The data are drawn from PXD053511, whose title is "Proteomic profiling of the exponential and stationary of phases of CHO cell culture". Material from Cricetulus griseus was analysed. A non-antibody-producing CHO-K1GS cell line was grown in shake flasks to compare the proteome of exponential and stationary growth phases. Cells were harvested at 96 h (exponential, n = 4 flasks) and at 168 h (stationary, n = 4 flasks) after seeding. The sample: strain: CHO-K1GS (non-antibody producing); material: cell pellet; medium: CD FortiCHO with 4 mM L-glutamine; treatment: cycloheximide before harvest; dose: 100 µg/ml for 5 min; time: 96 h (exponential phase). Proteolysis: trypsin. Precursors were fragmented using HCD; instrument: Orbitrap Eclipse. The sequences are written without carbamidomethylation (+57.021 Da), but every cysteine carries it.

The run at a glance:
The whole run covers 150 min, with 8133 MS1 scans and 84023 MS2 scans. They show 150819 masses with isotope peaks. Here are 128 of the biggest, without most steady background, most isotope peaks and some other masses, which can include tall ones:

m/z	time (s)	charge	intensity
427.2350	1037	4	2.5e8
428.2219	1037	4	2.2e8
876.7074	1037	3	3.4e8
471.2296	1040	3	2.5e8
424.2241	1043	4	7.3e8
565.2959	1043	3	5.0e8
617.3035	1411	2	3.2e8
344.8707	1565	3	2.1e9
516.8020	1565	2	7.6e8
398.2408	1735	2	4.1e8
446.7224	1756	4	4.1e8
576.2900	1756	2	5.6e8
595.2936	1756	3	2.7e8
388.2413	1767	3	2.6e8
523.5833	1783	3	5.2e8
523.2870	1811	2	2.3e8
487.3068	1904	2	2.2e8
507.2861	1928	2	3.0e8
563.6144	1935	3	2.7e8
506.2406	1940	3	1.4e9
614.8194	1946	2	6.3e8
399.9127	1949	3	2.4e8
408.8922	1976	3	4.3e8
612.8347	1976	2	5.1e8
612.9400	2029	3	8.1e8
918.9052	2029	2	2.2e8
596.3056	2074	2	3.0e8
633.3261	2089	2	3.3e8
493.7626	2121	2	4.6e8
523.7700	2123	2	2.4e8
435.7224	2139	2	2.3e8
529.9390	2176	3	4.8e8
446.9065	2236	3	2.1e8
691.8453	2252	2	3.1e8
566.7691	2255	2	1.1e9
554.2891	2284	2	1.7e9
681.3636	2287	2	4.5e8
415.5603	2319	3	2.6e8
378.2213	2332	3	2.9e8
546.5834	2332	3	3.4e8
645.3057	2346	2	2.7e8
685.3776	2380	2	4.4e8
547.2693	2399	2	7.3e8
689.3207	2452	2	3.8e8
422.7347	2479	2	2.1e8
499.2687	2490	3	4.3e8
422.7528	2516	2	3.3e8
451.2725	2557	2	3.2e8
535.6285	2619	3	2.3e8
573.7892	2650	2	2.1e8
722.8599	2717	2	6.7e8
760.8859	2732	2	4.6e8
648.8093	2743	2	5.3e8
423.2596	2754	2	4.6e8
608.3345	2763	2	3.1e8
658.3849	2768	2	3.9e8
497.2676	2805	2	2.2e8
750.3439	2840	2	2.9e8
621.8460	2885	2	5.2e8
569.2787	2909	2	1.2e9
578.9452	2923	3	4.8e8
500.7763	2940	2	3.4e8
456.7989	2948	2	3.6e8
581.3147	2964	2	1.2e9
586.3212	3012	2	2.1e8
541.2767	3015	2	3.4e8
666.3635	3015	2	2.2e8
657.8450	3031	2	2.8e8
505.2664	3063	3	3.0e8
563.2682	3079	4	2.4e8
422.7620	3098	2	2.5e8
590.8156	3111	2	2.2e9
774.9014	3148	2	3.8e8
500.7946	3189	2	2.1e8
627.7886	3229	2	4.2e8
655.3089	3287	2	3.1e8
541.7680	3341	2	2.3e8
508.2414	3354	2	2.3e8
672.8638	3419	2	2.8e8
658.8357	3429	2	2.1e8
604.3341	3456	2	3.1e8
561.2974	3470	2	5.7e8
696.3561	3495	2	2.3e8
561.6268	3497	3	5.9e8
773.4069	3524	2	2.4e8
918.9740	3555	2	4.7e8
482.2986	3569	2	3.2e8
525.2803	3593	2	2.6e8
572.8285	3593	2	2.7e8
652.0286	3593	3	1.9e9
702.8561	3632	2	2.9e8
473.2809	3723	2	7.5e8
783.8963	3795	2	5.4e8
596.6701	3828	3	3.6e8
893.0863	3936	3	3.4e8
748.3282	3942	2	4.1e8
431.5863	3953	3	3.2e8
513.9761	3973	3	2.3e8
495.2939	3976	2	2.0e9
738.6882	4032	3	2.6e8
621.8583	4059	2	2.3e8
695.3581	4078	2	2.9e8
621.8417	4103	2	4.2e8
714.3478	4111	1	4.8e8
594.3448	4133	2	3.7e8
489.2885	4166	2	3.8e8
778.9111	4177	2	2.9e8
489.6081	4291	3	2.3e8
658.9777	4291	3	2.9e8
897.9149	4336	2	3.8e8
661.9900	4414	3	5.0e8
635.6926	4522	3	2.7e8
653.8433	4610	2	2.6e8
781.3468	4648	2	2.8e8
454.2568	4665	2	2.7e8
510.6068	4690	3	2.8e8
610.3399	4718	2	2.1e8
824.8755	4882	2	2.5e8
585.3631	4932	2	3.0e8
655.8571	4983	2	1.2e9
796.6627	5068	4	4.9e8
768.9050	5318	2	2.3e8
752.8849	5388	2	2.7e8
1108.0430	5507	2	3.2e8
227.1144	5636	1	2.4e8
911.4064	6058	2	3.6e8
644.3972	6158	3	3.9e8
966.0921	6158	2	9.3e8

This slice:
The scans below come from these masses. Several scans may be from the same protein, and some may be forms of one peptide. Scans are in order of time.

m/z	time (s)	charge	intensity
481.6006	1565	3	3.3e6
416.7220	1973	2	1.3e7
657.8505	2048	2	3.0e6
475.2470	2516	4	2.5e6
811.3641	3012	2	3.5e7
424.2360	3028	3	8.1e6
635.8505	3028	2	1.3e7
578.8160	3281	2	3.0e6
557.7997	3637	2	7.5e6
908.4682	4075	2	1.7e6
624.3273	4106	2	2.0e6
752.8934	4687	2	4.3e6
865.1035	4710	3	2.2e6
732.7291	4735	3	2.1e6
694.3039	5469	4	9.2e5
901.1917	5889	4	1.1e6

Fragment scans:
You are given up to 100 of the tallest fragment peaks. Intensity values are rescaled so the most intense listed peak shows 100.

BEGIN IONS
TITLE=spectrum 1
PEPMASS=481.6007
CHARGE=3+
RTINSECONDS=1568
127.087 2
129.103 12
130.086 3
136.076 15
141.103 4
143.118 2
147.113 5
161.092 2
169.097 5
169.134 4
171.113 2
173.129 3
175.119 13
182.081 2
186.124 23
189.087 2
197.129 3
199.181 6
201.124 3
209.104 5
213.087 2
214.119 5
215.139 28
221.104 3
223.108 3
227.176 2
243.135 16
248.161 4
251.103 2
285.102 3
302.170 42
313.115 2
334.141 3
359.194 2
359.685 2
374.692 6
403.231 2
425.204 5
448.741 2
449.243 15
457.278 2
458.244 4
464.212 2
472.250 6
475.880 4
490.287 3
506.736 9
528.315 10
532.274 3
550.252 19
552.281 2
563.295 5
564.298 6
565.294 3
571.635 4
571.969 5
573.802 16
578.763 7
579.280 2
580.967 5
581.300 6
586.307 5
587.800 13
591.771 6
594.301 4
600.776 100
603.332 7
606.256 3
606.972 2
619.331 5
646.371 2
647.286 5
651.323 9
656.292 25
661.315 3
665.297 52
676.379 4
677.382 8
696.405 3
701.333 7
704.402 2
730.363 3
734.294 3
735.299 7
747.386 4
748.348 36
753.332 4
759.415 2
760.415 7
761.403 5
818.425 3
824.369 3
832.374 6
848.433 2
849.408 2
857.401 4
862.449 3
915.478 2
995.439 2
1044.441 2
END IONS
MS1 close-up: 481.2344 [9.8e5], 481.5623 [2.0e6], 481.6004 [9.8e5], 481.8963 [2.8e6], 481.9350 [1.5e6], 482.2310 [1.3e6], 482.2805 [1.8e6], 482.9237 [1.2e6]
Best candidate: KLSQAPAQELETK
Confidence in the match: 0.90
Protein: Equilibrative nucleoside transporter 2 (Slc29a2, G3I2H4)
Peak assignments:
y1 +K	147.113
y2 +T	248.161
y4 +LE	490.287
y5 +E	619.331
y6 +Q	747.386
y7 +A	818.425
y8 +P	915.478
y8 2+	458.244
b4	457.278
b5 +A	528.315
b7 +PA	696.405
y1-H2O	129.103
y1-NH3	130.086
y3-H2O	359.194
y6-NH3	730.363
y8-H2O 2+	449.243

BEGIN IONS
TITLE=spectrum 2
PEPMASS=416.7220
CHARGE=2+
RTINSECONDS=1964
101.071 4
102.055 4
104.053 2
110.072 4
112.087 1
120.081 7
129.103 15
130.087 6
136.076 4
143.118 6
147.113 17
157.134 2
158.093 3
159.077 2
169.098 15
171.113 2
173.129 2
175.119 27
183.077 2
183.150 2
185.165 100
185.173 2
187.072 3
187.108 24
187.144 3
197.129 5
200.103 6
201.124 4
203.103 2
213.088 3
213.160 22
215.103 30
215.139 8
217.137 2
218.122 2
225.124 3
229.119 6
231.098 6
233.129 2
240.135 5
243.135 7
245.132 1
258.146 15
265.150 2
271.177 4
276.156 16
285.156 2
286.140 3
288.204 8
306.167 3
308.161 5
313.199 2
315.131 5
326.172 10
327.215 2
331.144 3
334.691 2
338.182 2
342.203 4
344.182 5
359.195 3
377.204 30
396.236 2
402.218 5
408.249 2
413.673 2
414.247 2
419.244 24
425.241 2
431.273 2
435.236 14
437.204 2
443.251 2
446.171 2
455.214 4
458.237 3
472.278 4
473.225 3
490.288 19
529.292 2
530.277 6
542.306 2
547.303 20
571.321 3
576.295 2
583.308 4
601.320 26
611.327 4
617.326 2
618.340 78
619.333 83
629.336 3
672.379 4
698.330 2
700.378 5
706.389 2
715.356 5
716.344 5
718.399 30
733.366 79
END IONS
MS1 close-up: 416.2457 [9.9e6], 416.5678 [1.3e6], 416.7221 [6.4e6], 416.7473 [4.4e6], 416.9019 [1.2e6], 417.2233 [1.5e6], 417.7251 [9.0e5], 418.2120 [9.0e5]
Best candidate: VDAQMLR
Confidence in the match: 0.99
Protein: Cytochrome b-c1 complex subunit 1, mitochondrial (LOC100766805, A0A8C2QNC2)
Peak assignments:
y1 +R	175.119
y2 +L	288.204
y3 +M	419.244
y4 +Q	547.303
y5 +A	618.340
y6 +D	733.366
b2 +VD	215.103
b3 +A	286.140
y1-NH3	158.093
y2-NH3	271.177
y3-NH3	402.218
y4-H2O	529.292
y4-NH3	530.277
y5-NH3	601.320
y6-H2O	715.356
y6-NH3	716.344
a2	187.108
a3	258.146
internal DAQ	315.131
internal AQM	331.144
internal DAQM	446.171
immonium Q	101.071
immonium M	104.053
immonium R-NH3	112.087

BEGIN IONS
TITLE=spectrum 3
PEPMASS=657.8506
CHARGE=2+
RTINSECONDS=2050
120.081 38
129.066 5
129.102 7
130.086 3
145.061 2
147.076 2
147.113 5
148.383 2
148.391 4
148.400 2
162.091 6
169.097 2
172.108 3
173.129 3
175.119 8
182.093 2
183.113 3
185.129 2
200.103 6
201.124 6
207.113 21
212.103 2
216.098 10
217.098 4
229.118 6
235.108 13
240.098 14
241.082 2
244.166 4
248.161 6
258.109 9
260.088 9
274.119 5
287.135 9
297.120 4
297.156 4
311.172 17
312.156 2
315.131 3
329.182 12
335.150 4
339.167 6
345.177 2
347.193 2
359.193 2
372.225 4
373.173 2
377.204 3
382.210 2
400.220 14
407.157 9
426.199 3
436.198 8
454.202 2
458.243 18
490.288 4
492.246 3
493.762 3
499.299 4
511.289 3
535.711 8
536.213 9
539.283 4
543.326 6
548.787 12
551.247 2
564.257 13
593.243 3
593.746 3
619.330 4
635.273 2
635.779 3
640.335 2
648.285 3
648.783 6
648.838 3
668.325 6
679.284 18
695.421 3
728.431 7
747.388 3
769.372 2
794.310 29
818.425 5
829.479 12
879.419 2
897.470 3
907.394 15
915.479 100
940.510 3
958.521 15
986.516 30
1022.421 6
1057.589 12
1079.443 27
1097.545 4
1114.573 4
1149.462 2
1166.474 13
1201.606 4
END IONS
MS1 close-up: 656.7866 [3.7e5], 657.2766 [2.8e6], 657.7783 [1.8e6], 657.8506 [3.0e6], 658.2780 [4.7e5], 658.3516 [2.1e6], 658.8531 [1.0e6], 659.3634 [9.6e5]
Compared with scan 1, the neutral mass is about 128.09 Da lighter. Shared peaks include that scan's y1, y2, y4, y5, y6, y7, y8 and y8 2+. Moved by the same mass: that scan's b4 to 329.182 (b3 here), b5 to 400.220 (b4 here).
Best candidate: LSQAPAQELETK
Confidence in the match: 0.99
Protein: Equilibrative nucleoside transporter 2 (Slc29a2, G3I2H4)
Peak assignments:
y1 +K	147.113
y2 +T	248.161
y3 +E	377.204
y4 +L	490.288
y5 +E	619.330
y6 +Q	747.388
y7 +A	818.425
y8 +P	915.479
y8 2+	458.243
y9 +A	986.516
y9 2+	493.762
y10 +Q	1114.573
y11 +S	1201.606
b2 +LS	201.124
b3 +Q	329.182
b4 +A	400.220
y1-H2O	129.102
y1-NH3	130.086
y3-H2O	359.193
y8-H2O	897.470
y10-NH3	1097.545
y10-H2O 2+	548.787
b2-H2O	183.113
b3-H2O	311.172
b3-NH3	312.156
b4-H2O	382.210
a2	173.129
a4	372.225
prec-H2O 2+	648.838
internal SQA	287.135
internal QAP	297.156
internal PAQE	426.199
internal PAQEL	539.283
internal PAQELE	668.325
Likely co-fragmented peptide: FSGDLDDQTCR/2 at m/z 657.28, with y1 175.119, b2 235.108, y2 335.150, b4 407.157, y3 436.198, y4 564.257, y5 679.284, y6 794.310, y7 907.394, y8 1022.421, y9 1079.443, y10 1166.474

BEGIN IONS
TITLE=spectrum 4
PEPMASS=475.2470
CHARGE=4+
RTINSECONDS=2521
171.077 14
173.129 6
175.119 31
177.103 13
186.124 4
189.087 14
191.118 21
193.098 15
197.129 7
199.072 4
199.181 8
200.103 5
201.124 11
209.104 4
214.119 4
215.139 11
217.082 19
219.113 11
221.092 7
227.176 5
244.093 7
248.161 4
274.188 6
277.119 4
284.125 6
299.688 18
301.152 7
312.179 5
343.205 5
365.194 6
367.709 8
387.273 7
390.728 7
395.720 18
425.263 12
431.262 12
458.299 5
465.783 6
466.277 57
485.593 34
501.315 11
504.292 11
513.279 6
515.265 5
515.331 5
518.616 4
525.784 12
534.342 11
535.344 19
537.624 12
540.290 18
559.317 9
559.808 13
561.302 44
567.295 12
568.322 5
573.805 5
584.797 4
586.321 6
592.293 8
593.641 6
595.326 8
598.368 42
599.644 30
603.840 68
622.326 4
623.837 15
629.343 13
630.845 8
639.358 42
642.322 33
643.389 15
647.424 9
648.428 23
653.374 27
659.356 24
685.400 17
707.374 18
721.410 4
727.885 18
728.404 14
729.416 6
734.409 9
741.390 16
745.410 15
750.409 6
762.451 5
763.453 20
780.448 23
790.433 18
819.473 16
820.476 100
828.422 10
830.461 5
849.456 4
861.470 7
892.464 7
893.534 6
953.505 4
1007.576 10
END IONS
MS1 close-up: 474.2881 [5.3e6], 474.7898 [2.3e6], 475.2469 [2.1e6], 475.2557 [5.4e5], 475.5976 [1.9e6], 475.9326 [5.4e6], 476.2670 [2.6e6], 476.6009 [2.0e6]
Best candidate: TDAGVHALSNAAHLDIHR
Confidence in the match: 0.99
Protein: tRNA pseudouridine synthase (H671_2g6112, A0A061IHN9)
Peak assignments:
y1 +R	175.119
y2 +H	312.179
y3 +I	425.263
y4 +D	540.290
y5 +L	653.374
y6 +H	790.433
y6 2+	395.720
y7 +A	861.470
y10 2+ +SNA	567.295
y11 2+ +L	623.837
y12 2+ +A	659.356
y13 2+ +H	727.885
y13 3+	485.593
y14 3+ +V	518.616
y15 3+ +G	537.624
y16 3+ +A	561.302
y17 3+ +D	599.644
b2 +TD	217.082
y9-NH3 2+	515.265
b2-H2O	199.072
a2	189.087
internal DAG	244.093
internal AGVH	365.194
Likely co-fragmented peptide: KGDIFLVR/2 at m/z 474.29, with b2 186.124, y2 274.188, b3 301.152, y3 387.273, y4 534.342, y5 647.424, y6 762.451, y7 819.473

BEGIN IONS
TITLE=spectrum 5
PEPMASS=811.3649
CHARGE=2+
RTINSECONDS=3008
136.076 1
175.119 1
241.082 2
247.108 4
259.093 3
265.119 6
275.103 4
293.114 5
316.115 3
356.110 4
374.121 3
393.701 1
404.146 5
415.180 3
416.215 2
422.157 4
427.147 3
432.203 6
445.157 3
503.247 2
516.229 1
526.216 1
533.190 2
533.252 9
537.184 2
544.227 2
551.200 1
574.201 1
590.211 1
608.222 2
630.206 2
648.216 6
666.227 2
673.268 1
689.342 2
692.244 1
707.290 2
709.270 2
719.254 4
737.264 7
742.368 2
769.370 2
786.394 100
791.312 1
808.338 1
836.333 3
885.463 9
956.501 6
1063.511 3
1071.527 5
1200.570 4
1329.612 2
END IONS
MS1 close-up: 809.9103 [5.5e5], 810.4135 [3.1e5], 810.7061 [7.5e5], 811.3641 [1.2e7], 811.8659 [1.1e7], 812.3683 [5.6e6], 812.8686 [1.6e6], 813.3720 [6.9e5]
Best candidate: EYEEDAVPGVTPCR
Confidence in the match: 0.99
Protein: Cytochrome b-c1 complex subunit 1, mitochondrial (LOC100766805, A0A8C2QNC2)
Peak assignments:
y1 +R	175.119
y3 +PC	432.203
y4 +T	533.252
y6 +GV	689.342
y7 +P	786.394
y7 2+	393.701
y8 +V	885.463
y9 +A	956.501
y10 +D	1071.527
y11 +E	1200.570
y12 +E	1329.612
b2 +EY	293.114
b3 +E	422.157
b4 +E	551.200
b5 +D	666.227
b6 +A	737.264
b7 +V	836.333
y3-NH3	415.180
y4-NH3	516.229
y7-NH3	769.370
b2-H2O	275.103
b3-H2O	404.146
b4-H2O	533.190
b5-H2O	648.216
b6-H2O	719.254
a2	265.119
a6	709.270
a7	808.338
internal EE-H2O	241.082
internal EE	259.093
internal EDA	316.115
internal EED-H2O	356.110
internal EED	374.121
internal EEDA	445.157
internal YEED	537.184
immonium Y	136.076

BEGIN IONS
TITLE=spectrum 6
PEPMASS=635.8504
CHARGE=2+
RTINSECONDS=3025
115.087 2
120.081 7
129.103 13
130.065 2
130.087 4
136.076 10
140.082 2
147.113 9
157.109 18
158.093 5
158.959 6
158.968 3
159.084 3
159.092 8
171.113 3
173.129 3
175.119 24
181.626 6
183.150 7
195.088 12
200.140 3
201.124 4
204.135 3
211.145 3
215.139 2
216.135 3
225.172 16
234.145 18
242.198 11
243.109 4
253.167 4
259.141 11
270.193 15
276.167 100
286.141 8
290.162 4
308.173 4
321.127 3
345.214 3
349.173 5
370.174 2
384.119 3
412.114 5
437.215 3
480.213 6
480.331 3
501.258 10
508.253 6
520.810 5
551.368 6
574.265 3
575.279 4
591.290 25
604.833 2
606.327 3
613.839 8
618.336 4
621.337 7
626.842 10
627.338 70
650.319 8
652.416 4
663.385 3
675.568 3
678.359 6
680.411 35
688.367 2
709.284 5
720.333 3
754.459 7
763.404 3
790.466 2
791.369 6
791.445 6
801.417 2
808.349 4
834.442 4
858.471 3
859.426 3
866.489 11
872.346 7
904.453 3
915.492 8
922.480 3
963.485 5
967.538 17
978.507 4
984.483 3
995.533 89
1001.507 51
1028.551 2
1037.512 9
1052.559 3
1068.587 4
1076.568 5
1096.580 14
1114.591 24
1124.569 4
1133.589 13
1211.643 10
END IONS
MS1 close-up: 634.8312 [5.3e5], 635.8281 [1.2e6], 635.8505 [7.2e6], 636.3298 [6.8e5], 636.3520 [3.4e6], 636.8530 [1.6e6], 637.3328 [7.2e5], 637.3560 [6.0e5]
Best candidate: RIPLAEWETR
Confidence in the match: 0.99
Protein: Cytochrome b-c1 complex subunit 1, mitochondrial (LOC100766805, A0A8C2QNC2)
Peak assignments:
y1 +R	175.119
y2 +T	276.167
y4 +WE	591.290
y5 +E	720.333
y6 +A	791.369
y7 +L	904.453
y8 +P	1001.507
y8 2+	501.258
y9 +I	1114.591
b2 +RI	270.193
b4 +PL	480.331
b5 +A	551.368
b6 +E	680.411
b7 +W	866.489
b8 +E	995.533
b9 +T	1096.580
y1-H2O	157.109
y1-NH3	158.093
y2-NH3	259.141
y4-NH3	574.265
y8-NH3	984.483
b2-NH3	253.167
b6-NH3	663.385
b8-NH3	978.507
a2	242.198
a6	652.416
a8	967.538
a9	1068.587
prec-H2O 2+	626.842
prec-NH3 2+	627.338
internal IP-CO	183.150
internal IP	211.145
immonium W	159.092

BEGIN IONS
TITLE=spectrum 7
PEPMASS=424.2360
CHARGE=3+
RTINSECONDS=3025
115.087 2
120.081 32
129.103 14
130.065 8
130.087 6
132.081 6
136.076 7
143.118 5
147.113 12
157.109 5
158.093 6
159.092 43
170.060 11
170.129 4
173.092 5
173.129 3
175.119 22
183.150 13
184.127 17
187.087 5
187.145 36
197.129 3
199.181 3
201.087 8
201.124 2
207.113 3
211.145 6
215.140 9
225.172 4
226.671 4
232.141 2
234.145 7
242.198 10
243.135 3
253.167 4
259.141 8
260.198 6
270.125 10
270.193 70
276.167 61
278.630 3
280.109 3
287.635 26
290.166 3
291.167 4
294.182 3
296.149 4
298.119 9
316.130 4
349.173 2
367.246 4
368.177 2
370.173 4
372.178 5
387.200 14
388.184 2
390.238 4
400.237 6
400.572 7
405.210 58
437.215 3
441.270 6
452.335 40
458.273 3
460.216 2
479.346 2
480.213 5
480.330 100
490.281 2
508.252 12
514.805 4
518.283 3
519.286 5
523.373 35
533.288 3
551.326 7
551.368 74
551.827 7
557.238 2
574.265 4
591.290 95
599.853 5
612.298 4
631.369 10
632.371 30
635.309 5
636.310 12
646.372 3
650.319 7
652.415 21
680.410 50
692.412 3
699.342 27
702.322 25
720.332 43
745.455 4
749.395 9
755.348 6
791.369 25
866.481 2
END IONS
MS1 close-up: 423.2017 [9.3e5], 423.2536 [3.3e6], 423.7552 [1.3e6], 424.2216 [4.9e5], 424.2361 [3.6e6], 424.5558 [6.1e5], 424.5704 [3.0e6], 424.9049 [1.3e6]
Same neutral mass as scan 6, in a different charge state and at about the same time. Recurring here: scan 6's b4, b5, b6, y1, y2, y4, y5 and y6.
Best candidate: RIPLAEWETR
Confidence in the match: 0.99
Protein: Cytochrome b-c1 complex subunit 1, mitochondrial (LOC100766805, A0A8C2QNC2)
Peak assignments:
y1 +R	175.119
y2 +T	276.167
y3 +E	405.210
y4 +W	591.290
y4 2+	296.149
y5 +E	720.332
y6 +A	791.369
b2 +RI	270.193
b3 +P	367.246
b3 2+	184.127
b4 +L	480.330
b5 +A	551.368
b6 +E	680.410
y1-H2O	157.109
y1-NH3	158.093
y2-NH3	259.141
y3-H2O	387.200
y3-NH3	388.184
y4-NH3	574.265
y4-NH3 2+	287.635
y5-H2O	702.322
b2-NH3	253.167
a2	242.198
a4	452.335
a5	523.373
a6	652.415
internal AE-CO	173.092
internal IP-CO	183.150
internal AE	201.087
internal IP	211.145
internal EW-H2O	298.119
internal EW	316.130
immonium W	159.092

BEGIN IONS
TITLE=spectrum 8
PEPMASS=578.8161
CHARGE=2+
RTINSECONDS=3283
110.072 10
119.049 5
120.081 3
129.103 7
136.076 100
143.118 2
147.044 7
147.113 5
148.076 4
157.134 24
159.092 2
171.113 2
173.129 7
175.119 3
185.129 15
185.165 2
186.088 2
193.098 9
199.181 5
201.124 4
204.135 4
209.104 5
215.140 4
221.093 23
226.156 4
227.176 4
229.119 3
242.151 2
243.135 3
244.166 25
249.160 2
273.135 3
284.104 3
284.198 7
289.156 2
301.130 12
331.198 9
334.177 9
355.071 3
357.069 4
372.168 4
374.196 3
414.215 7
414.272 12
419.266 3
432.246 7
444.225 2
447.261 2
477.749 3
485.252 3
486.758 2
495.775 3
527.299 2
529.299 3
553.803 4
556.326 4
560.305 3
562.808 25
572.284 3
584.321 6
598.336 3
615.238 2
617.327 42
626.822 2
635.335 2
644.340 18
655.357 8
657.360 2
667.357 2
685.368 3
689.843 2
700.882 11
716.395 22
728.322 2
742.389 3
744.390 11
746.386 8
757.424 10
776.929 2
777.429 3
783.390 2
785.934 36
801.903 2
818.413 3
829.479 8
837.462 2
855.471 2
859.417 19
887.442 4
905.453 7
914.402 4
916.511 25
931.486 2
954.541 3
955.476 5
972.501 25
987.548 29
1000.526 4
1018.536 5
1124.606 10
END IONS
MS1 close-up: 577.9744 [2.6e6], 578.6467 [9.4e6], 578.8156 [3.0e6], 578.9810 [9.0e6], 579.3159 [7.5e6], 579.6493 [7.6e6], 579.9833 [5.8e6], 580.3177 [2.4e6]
Best candidate: AILDSQDPLGK
Confidence in the match: 0.99
Protein: tRNA pseudouridine synthase (H671_2g6112, A0A061IHN9)
Peak assignments:
y1 +K	147.113
y2 +G	204.135
y4 +PL	414.272
y5 +D	529.299
y6 +Q	657.360
y7 +S	744.390
y8 +D	859.417
y9 +L	972.501
y9 2+	486.758
b2 +AI	185.129
y1-H2O	129.103
y9-NH3	955.476
y9-H2O 2+	477.749
a2	157.134
Likely co-fragmented peptide: YGLIYHASLVGQTSPK/3 at m/z 578.65, with b2 221.093, y2 244.166, y3 331.198, b3 334.177, y4 432.246, b4 447.261, y5 560.305, y6 617.327, y7 716.395, y8 829.479, b8 905.453, y9 916.511, y10 987.548, b9 1018.536, y11 1124.606

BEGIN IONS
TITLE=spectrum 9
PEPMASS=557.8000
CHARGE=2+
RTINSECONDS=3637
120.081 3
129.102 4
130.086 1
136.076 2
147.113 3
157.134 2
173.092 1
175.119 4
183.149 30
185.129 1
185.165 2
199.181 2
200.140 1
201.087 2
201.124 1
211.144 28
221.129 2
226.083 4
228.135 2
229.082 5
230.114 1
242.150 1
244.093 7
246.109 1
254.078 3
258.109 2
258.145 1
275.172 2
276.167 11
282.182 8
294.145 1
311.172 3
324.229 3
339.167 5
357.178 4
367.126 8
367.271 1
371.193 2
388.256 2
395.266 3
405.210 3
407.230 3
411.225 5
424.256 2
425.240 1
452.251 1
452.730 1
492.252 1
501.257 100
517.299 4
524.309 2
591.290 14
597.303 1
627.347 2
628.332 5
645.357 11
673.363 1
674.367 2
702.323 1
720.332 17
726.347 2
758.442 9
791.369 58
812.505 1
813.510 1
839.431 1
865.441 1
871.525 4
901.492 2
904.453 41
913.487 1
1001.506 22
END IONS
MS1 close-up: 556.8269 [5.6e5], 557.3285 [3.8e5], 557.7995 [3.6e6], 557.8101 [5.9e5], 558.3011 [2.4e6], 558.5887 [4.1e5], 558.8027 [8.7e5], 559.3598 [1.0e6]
Relative to scan 7, this peptide measures about 156.10 Da lighter. Recurring here: that scan's y1, y2, y3, y4, y5 and y6. Moved by the same mass: scan 7's b3 to 211.144 (b2 here), b4 to 324.229 (b3 here), b5 to 395.266 (b4 here), b6 to 524.309 (b5 here).
Best candidate: IPLAEWETR
Confidence in the match: 0.99
Protein: Cytochrome b-c1 complex subunit 1, mitochondrial (LOC100766805, A0A8C2QNC2)
Peak assignments:
y1 +R	175.119
y2 +T	276.167
y3 +E	405.210
y4 +W	591.290
y5 +E	720.332
y6 +A	791.369
y7 +L	904.453
y7 2+	452.730
y8 +P	1001.506
y8 2+	501.257
b2 +IP	211.144
b3 +L	324.229
b4 +A	395.266
b5 +E	524.309
b7 +WE	839.431
y5-H2O	702.323
y8-H2O 2+	492.252
a2	183.149
a4	367.271
internal LA-CO	157.134
internal AE-CO	173.092
internal LA	185.129
internal AE	201.087
internal PLA	282.182
internal PLAE	411.225
internal PLAEW	597.303
internal PLAEWE	726.347

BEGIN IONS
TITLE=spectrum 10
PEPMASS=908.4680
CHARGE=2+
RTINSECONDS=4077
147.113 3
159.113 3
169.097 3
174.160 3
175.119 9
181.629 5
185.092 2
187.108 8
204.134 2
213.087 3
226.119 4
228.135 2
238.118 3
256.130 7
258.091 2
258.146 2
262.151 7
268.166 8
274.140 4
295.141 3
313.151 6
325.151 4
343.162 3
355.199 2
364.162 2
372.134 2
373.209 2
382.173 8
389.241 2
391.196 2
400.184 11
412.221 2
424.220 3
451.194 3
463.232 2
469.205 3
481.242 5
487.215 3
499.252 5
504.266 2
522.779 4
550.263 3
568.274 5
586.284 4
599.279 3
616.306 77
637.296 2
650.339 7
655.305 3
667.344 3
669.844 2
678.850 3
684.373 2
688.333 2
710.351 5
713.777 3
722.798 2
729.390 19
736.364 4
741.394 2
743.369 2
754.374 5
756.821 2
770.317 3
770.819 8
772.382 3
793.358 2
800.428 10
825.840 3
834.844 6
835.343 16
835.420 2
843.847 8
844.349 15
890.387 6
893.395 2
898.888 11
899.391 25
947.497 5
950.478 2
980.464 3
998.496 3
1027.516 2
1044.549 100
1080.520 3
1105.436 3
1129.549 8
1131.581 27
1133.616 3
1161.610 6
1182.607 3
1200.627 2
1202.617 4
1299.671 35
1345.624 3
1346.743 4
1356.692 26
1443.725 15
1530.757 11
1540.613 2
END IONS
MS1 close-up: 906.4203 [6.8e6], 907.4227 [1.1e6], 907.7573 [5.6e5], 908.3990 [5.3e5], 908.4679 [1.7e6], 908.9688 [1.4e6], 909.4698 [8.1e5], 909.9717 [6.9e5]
Best candidate: VSVSSGPASPFALPQESR
Confidence in the match: 0.99
Protein: tRNA pseudouridine synthase (H671_2g6112, A0A061IHN9)
Peak assignments:
y1 +R	175.119
y2 +S	262.151
y3 +E	391.196
y5 +PQ	616.306
y6 +L	729.390
y7 +A	800.428
y8 +F	947.497
y9 +P	1044.549
y9 2+	522.779
y10 +S	1131.581
y11 +A	1202.617
y12 +P	1299.671
y12 2+	650.339
y13 +G	1356.692
y13 2+	678.850
y14 +S	1443.725
y15 +S	1530.757
b2 +VS	187.108
b4 +VS	373.209
b9	772.382
b13	1200.627
y5-NH3	599.279
y9-NH3	1027.516
y13-H2O 2+	669.844
b2-H2O	169.097
b3-H2O	268.166
b4-H2O	355.199
b6-H2O	499.252
b8-H2O	667.344
b9-H2O	754.374
b11-H2O	998.496
b13-H2O	1182.607
a2	159.113
internal SP	185.092
internal PQ	226.119
internal PAS-H2O	238.118
internal PAS	256.130
internal SVS	274.140
internal SGPA	313.151

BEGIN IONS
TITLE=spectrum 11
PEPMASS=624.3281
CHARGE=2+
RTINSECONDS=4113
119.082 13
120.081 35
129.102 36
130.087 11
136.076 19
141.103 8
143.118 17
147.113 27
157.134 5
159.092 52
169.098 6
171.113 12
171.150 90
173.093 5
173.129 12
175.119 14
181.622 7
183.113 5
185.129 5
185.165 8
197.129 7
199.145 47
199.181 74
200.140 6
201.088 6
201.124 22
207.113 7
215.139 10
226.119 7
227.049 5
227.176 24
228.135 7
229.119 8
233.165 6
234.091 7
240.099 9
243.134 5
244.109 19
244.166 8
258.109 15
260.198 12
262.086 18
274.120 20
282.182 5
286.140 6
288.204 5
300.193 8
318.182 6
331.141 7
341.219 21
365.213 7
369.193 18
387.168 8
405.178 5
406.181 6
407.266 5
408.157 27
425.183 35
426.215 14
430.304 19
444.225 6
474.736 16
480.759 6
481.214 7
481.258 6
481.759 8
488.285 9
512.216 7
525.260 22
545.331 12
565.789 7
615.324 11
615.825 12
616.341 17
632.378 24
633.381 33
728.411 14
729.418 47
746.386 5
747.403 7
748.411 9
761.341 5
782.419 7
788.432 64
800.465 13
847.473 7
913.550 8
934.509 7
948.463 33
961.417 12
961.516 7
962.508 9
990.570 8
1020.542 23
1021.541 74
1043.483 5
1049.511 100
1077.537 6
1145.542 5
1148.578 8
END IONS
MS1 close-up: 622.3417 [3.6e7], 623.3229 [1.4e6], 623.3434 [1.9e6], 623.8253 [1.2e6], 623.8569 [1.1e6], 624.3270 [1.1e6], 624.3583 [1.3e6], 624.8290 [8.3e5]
Best candidate: VVTCGWDGLIK
Confidence in the match: 0.99
Protein: Pre-mRNA-processing factor 17 (Cdc40, G3GXM5)
Peak assignments:
y1 +K	147.113
y2 +I	260.198
y4 +GL	430.304
y5 +D	545.331
y7 +GW	788.432
y8 +C	948.463
y8 2+	474.736
y9 +T	1049.511
y9 2+	525.260
y10 +V	1148.578
b2 +VV	199.145
b3 +T	300.193
y1-H2O	129.102
y1-NH3	130.087
y10-H2O 2+	565.789
b3-H2O	282.182
a2	171.150
prec-H2O 2+	615.324
internal DGL	286.140
immonium W	159.092
prec-H2O 2+ isotope	615.825

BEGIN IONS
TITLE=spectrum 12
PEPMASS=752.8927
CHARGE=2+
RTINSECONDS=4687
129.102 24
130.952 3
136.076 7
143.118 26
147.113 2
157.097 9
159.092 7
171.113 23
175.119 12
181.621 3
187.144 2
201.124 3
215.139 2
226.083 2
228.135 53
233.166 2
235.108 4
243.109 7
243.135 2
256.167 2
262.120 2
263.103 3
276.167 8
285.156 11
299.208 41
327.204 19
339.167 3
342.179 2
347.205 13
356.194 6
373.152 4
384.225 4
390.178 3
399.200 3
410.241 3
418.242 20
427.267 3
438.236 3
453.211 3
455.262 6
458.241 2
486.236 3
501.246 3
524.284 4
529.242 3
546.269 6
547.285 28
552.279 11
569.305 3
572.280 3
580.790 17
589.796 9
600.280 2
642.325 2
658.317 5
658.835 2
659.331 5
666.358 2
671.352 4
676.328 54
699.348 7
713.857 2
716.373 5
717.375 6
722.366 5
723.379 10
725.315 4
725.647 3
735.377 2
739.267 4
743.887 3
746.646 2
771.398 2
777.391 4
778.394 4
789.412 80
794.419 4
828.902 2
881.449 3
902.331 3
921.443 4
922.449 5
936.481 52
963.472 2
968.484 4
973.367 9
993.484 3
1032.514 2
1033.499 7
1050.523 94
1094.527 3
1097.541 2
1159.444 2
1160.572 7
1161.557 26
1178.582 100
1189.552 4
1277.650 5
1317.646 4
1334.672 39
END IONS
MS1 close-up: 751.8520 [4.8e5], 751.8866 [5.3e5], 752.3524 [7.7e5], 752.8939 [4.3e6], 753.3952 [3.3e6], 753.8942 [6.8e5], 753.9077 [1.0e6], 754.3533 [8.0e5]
Best candidate: AVGVQNFLEEAATR
Confidence in the match: 0.99
Protein: tRNA pseudouridine synthase (H671_2g6112, A0A061IHN9)
Peak assignments:
y1 +R	175.119
y2 +T	276.167
y3 +A	347.205
y4 +A	418.242
y5 +E	547.285
y6 +E	676.328
y7 +L	789.412
y8 +F	936.481
y9 +N	1050.523
y10 +Q	1178.582
y10 2+	589.796
y11 +V	1277.650
y12 +G	1334.672
y13 2+ +V	717.375
b2 +AV	171.113
b3 +G	228.135
b4 +V	327.204
b5 +Q	455.262
b6 +N	569.305
b7 +F	716.373
y6-H2O	658.317
y7-H2O	771.398
y9-H2O	1032.514
y9-NH3	1033.499
y10-H2O	1160.572
y10-NH3	1161.557
y10-H2O 2+	580.790
y12-NH3	1317.646
y12-H2O 2+	658.835
y12-NH3 2+	659.331
b5-NH3	438.236
b6-NH3	552.279
b7-NH3	699.348
a2	143.118
a4	299.208
a5	427.267
prec-H2O 2+	743.887
internal VG-CO	129.102
internal VG	157.097
internal LE-CO	215.139
internal QN	243.109
internal LE	243.135
internal VGV	256.167
internal NF	262.120
internal GVQ	285.156
internal VQN	342.179
internal VGVQ	384.225
internal QNF	390.178
internal GVQN	399.200

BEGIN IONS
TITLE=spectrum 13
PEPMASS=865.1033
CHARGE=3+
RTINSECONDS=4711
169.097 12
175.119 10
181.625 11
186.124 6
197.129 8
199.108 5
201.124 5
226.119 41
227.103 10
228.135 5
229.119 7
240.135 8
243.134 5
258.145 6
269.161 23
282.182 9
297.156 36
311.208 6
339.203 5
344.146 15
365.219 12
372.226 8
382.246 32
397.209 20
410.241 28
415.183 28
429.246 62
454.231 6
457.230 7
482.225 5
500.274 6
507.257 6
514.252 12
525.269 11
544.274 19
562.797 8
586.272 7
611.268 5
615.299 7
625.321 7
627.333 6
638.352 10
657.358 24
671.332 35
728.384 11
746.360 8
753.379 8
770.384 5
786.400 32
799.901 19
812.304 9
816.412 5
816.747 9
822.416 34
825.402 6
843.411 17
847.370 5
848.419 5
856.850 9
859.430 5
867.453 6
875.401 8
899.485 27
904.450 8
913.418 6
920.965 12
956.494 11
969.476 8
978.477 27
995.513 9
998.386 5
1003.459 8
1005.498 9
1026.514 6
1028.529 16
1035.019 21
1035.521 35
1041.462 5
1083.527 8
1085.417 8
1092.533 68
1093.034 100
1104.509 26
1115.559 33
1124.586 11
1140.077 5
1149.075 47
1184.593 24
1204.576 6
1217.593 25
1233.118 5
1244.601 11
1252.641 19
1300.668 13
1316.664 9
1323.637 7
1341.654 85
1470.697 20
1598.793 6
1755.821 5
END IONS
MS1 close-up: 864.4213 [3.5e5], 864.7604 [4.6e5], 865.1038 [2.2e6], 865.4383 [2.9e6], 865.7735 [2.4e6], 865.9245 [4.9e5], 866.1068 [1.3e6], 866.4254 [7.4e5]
Best candidate: AGPALDLDLEKEPESELELDGPQK
Confidence in the match: 0.99
Protein: Equilibrative nucleoside transporter 2 (Slc29a2, G3I2H4)
Peak assignments:
y3 +PQK	372.226
y4 +G	429.246
y5 +D	544.274
y6 +L	657.358
y7 +E	786.400
y8 +L	899.485
y9 +E	1028.529
y10 +S	1115.559
y11 +E	1244.601
y12 +P	1341.654
y12 2+	671.332
y13 +E	1470.697
y14 +K	1598.793
y14 2+	799.901
y16 2+ +LE	920.965
y17 2+ +D	978.477
y18 2+ +L	1035.019
y19 2+ +D	1092.533
y20 2+ +L	1149.075
y21 2+ +A	1184.593
y22 2+ +P	1233.118
y22 3+	822.416
b3 +AGP	226.119
b4 +A	297.156
b5 +L	410.241
b6 +D	525.269
b7 +L	638.352
b8 +D	753.379
b10 +LE	995.513
b12 +KE	1252.641
b17 2+	904.450
y2-NH3	258.145
y12-H2O	1323.637
y17-H2O 2+	969.476
y18-NH3 2+	1026.514
y19-H2O 2+	1083.527
y20-H2O 2+	1140.077
b6-H2O	507.257
a4	269.161
a5	382.246
prec-NH3 3+	859.430
internal PA	169.097
internal EP-CO	199.108
internal LD-CO	201.124
internal EP	227.103
internal LD	229.119
internal LE	243.134
internal PAL	282.182
internal GPAL	339.203
internal DLD	344.146
internal PALD	397.209
internal ELDG	415.183
internal LDLD	457.230
internal LEKE	500.274
internal PALDLD	625.321
y18 2+ isotope	1035.521
y19 2+ isotope	1093.034

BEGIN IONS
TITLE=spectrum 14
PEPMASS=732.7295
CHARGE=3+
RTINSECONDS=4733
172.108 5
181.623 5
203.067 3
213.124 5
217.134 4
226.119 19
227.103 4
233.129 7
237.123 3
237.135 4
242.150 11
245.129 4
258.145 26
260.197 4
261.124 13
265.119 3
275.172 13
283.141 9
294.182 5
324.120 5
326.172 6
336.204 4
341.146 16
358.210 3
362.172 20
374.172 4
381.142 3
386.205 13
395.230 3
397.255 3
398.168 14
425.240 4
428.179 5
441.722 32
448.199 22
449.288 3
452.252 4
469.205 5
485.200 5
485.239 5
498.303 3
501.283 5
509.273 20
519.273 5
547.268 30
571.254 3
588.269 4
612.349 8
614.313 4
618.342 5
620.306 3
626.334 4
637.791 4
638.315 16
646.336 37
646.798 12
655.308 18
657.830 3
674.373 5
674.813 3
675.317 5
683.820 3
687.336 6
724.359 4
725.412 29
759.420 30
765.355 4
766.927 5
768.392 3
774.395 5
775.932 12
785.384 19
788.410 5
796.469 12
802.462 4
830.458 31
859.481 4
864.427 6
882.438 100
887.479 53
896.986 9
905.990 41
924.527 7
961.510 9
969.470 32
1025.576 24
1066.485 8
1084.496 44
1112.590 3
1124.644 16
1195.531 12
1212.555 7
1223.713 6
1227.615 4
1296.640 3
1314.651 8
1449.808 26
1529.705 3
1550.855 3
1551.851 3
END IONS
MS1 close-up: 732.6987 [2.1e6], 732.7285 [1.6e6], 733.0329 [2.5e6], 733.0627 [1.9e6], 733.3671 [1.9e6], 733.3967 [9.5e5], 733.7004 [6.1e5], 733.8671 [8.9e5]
Best candidate: SGLQPYTPEVVTQALNTHLK
Confidence in the match: 0.99
Protein: tRNA pseudouridine synthase (H671_2g6112, A0A061IHN9)
Peak assignments:
y2 +LK	260.197
y3 +H	397.255
y4 +T	498.303
y5 +N	612.349
y7 +AL	796.469
y8 +Q	924.527
y9 +T	1025.576
y10 +V	1124.644
y11 +V	1223.713
y13 +PE	1449.808
y13 2+	725.412
y14 +T	1550.855
y14 2+	775.932
y16 2+ +PY	905.990
b3 +SGL	258.145
b4 +Q	386.205
y14-H2O 2+	766.927
y16-H2O 2+	896.986
y17-NH3 2+	961.510
a4	358.210
internal PEV	326.172
internal PYT	362.172
internal PEVV	425.240
internal PYTPE	588.269
internal PYTPEV	687.336
y14 isotope	1551.851
Likely co-fragmented peptide: YFHVVIAGPQDSPFEGGTFK/3 at m/z 732.70, with y2 294.182, y3 395.230, b3 448.199, y4 452.252, y5 509.273, b4 547.268, y6 638.315, b5 646.336, b6 759.420, y7 785.384, b7 830.458, y8 882.438, b8 887.479, y9 969.470, y10 1084.496, b10 1112.590, y11 1212.555, b11 1227.615, b12 1314.651

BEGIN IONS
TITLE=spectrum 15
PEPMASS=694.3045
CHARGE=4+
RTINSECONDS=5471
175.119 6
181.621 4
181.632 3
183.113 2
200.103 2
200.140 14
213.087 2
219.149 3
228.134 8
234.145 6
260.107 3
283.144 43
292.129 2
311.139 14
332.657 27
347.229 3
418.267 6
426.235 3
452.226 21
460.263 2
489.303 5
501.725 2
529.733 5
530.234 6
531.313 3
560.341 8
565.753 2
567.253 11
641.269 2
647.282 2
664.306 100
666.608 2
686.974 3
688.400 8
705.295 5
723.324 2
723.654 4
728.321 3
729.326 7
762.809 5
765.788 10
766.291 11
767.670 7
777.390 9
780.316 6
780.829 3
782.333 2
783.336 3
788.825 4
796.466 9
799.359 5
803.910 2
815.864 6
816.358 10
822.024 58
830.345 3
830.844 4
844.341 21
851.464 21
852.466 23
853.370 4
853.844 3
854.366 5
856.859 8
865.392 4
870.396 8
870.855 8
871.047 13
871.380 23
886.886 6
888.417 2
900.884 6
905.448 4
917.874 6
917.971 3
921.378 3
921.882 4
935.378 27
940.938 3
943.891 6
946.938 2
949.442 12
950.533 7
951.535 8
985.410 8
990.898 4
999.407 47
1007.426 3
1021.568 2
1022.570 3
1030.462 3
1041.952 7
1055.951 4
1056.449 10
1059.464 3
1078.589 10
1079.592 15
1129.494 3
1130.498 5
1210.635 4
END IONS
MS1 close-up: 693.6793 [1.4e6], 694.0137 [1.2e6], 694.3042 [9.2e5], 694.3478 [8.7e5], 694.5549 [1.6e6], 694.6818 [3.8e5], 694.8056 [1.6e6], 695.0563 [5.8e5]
Best candidate: YFYDQCPAVAGYGPIEQLPDYNR plus a calcium ion in place of two protons (+37.947 Da), site not determined
Confidence in the match: 0.40
Close rivals: anything else (0.60)
Protein: Cytochrome b-c1 complex subunit 1, mitochondrial (LOC100766805, A0A8C2QNC2), if the peptide is right
Peak assignments:
y1 +R	175.119
y3 +YN	452.226
y4 +D	567.253
y5 +P	664.306
y5 2+	332.657
y6 +L	777.390
y7 +Q	905.448
y14 2+	815.864
y15 2+ +V	865.392
y17 2+ +PA	949.442
b2 +YF	311.139
y5-NH3	647.282
y7-NH3	888.417
y17-NH3 2+	940.938
a2	283.144
internal VAG	228.134
internal AGY	292.129
y14 2+ isotope	816.358

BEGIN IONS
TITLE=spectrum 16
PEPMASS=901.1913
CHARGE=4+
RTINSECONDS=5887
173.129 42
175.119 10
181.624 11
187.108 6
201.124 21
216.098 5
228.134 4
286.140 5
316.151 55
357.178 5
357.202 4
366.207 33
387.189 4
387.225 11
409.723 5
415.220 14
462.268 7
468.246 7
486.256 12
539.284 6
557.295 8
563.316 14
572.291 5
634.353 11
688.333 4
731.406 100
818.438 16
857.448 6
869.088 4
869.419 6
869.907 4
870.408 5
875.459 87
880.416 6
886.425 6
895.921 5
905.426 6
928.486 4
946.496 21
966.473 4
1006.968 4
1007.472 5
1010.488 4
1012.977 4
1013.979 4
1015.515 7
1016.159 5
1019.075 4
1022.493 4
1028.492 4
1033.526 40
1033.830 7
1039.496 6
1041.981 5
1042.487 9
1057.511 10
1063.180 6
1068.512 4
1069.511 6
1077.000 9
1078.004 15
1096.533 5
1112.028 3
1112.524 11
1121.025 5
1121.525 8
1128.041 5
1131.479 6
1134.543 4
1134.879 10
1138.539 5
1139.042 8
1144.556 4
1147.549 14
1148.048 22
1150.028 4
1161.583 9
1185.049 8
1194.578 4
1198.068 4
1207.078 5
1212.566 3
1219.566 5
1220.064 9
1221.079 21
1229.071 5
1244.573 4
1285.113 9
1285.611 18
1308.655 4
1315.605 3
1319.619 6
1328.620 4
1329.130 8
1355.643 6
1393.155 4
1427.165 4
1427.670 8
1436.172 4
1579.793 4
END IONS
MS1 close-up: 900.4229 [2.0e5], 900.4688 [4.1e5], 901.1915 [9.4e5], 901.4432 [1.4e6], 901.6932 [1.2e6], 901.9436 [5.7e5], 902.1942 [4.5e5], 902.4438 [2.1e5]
Best candidate: SLDVAAMQEAAQHLIGTHDFSAFQSAGSPATSTVR
Confidence in the match: 0.99
Protein: tRNA pseudouridine synthase (H671_2g6112, A0A061IHN9)
Peak assignments:
y1 +R	175.119
y4 +STV	462.268
y5 +T	563.316
y6 +A	634.353
y7 +P	731.406
y7 2+	366.207
y8 +S	818.438
y8 2+	409.723
y9 +G	875.459
y10 +A	946.496
y11 +S	1033.526
y12 +Q	1161.583
y13 +F	1308.655
y30 3+	1039.496
y31 3+ +A	1063.180
y33 3+ +DV	1134.543
b2 +SL	201.124
b3 +D	316.151
b4 +V	415.220
b5 +A	486.256
b6 +A	557.295
b7 +M	688.333
b20 2+	1068.512
b21 2+ +S	1112.028
b22 2+ +A	1147.549
b23 2+ +F	1221.079
b24 2+ +Q	1285.113
b25 2+ +S	1328.620
b28 2+ +AGS	1436.172
y7-H2O 2+	357.202
y9-H2O	857.448
y10-H2O	928.486
y11-H2O	1015.515
y12-NH3	1144.556
y12-H2O 2+	572.291
b5-H2O	468.246
b6-H2O	539.284
b22-H2O 2+	1138.539
b22-NH3 2+	1139.042
b23-NH3 2+	1212.566
b25-H2O 2+	1319.619
b26-NH3 2+	1355.643
b28-H2O 2+	1427.165
b28-NH3 2+	1427.670
a2	173.129
a4	387.225
internal QS	216.098
internal DVA	286.140
internal DVAA	357.178
y33 3+ isotope	1134.879
b22 2+ isotope	1148.048
b24 2+ isotope	1285.611
b25 2+ isotope	1329.130

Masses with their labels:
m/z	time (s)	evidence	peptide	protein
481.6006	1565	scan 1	KLSQAPAQELETK	Slc29a2
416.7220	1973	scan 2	VDAQMLR	Cytochrome b-c1 complex subunit 1, mitochondrial (A0A8C2QNC2)
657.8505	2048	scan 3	LSQAPAQELETK	Slc29a2
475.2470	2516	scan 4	TDAGVHALSNAAHLDIHR	tRNA pseudouridine synthase (A0A061IHN9)
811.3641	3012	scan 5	EYEEDAVPGVTPCR	Cytochrome b-c1 complex subunit 1, mitochondrial (A0A8C2QNC2)
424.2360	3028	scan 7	RIPLAEWETR	Cytochrome b-c1 complex subunit 1, mitochondrial (A0A8C2QNC2)
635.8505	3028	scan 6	RIPLAEWETR	Cytochrome b-c1 complex subunit 1, mitochondrial (A0A8C2QNC2)
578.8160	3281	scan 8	AILDSQDPLGK	tRNA pseudouridine synthase (A0A061IHN9)
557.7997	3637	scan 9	IPLAEWETR	Cytochrome b-c1 complex subunit 1, mitochondrial (A0A8C2QNC2)
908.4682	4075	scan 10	VSVSSGPASPFALPQESR	tRNA pseudouridine synthase (A0A061IHN9)
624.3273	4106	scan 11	VVTCGWDGLIK	Cdc40
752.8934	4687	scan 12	AVGVQNFLEEAATR	tRNA pseudouridine synthase (A0A061IHN9)
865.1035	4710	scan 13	AGPALDLDLEKEPESELELDGPQK	Slc29a2
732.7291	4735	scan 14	SGLQPYTPEVVTQALNTHLK	tRNA pseudouridine synthase (A0A061IHN9)
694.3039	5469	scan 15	YFYDQCPAVAGYGPIEQLPDYNR with a calcium ion in place of two protons (+37.947 Da); the site is not settled (only a guess)	Cytochrome b-c1 complex subunit 1, mitochondrial (A0A8C2QNC2), if the peptide is right
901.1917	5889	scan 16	SLDVAAMQEAAQHLIGTHDFSAFQSAGSPATSTVR	tRNA pseudouridine synthase (A0A061IHN9)

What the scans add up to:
- Scans 1, 3 and 13: 3 peptides of Equilibrative nucleoside transporter 2 (Slc29a2, G3I2H4). These scans cover residues 225-237 and 256-279 of its 458 residues.
- Scans 2, 5, 6, 7 and 9: 4 peptides of Cytochrome b-c1 complex subunit 1, mitochondrial (LOC100766805, A0A8C2QNC2). These scans cover residues 256-269, 423-432 and 436-442 of its 480 residues. Scan 15 may belong here too.
- Scans 4, 8, 10, 12, 14 and 16: 6 peptides of tRNA pseudouridine synthase (H671_2g6112, A0A061IHN9). These scans cover residues 64-77, 92-109, 111-130, 186-220, 225-242 and 283-293 of its 348 residues.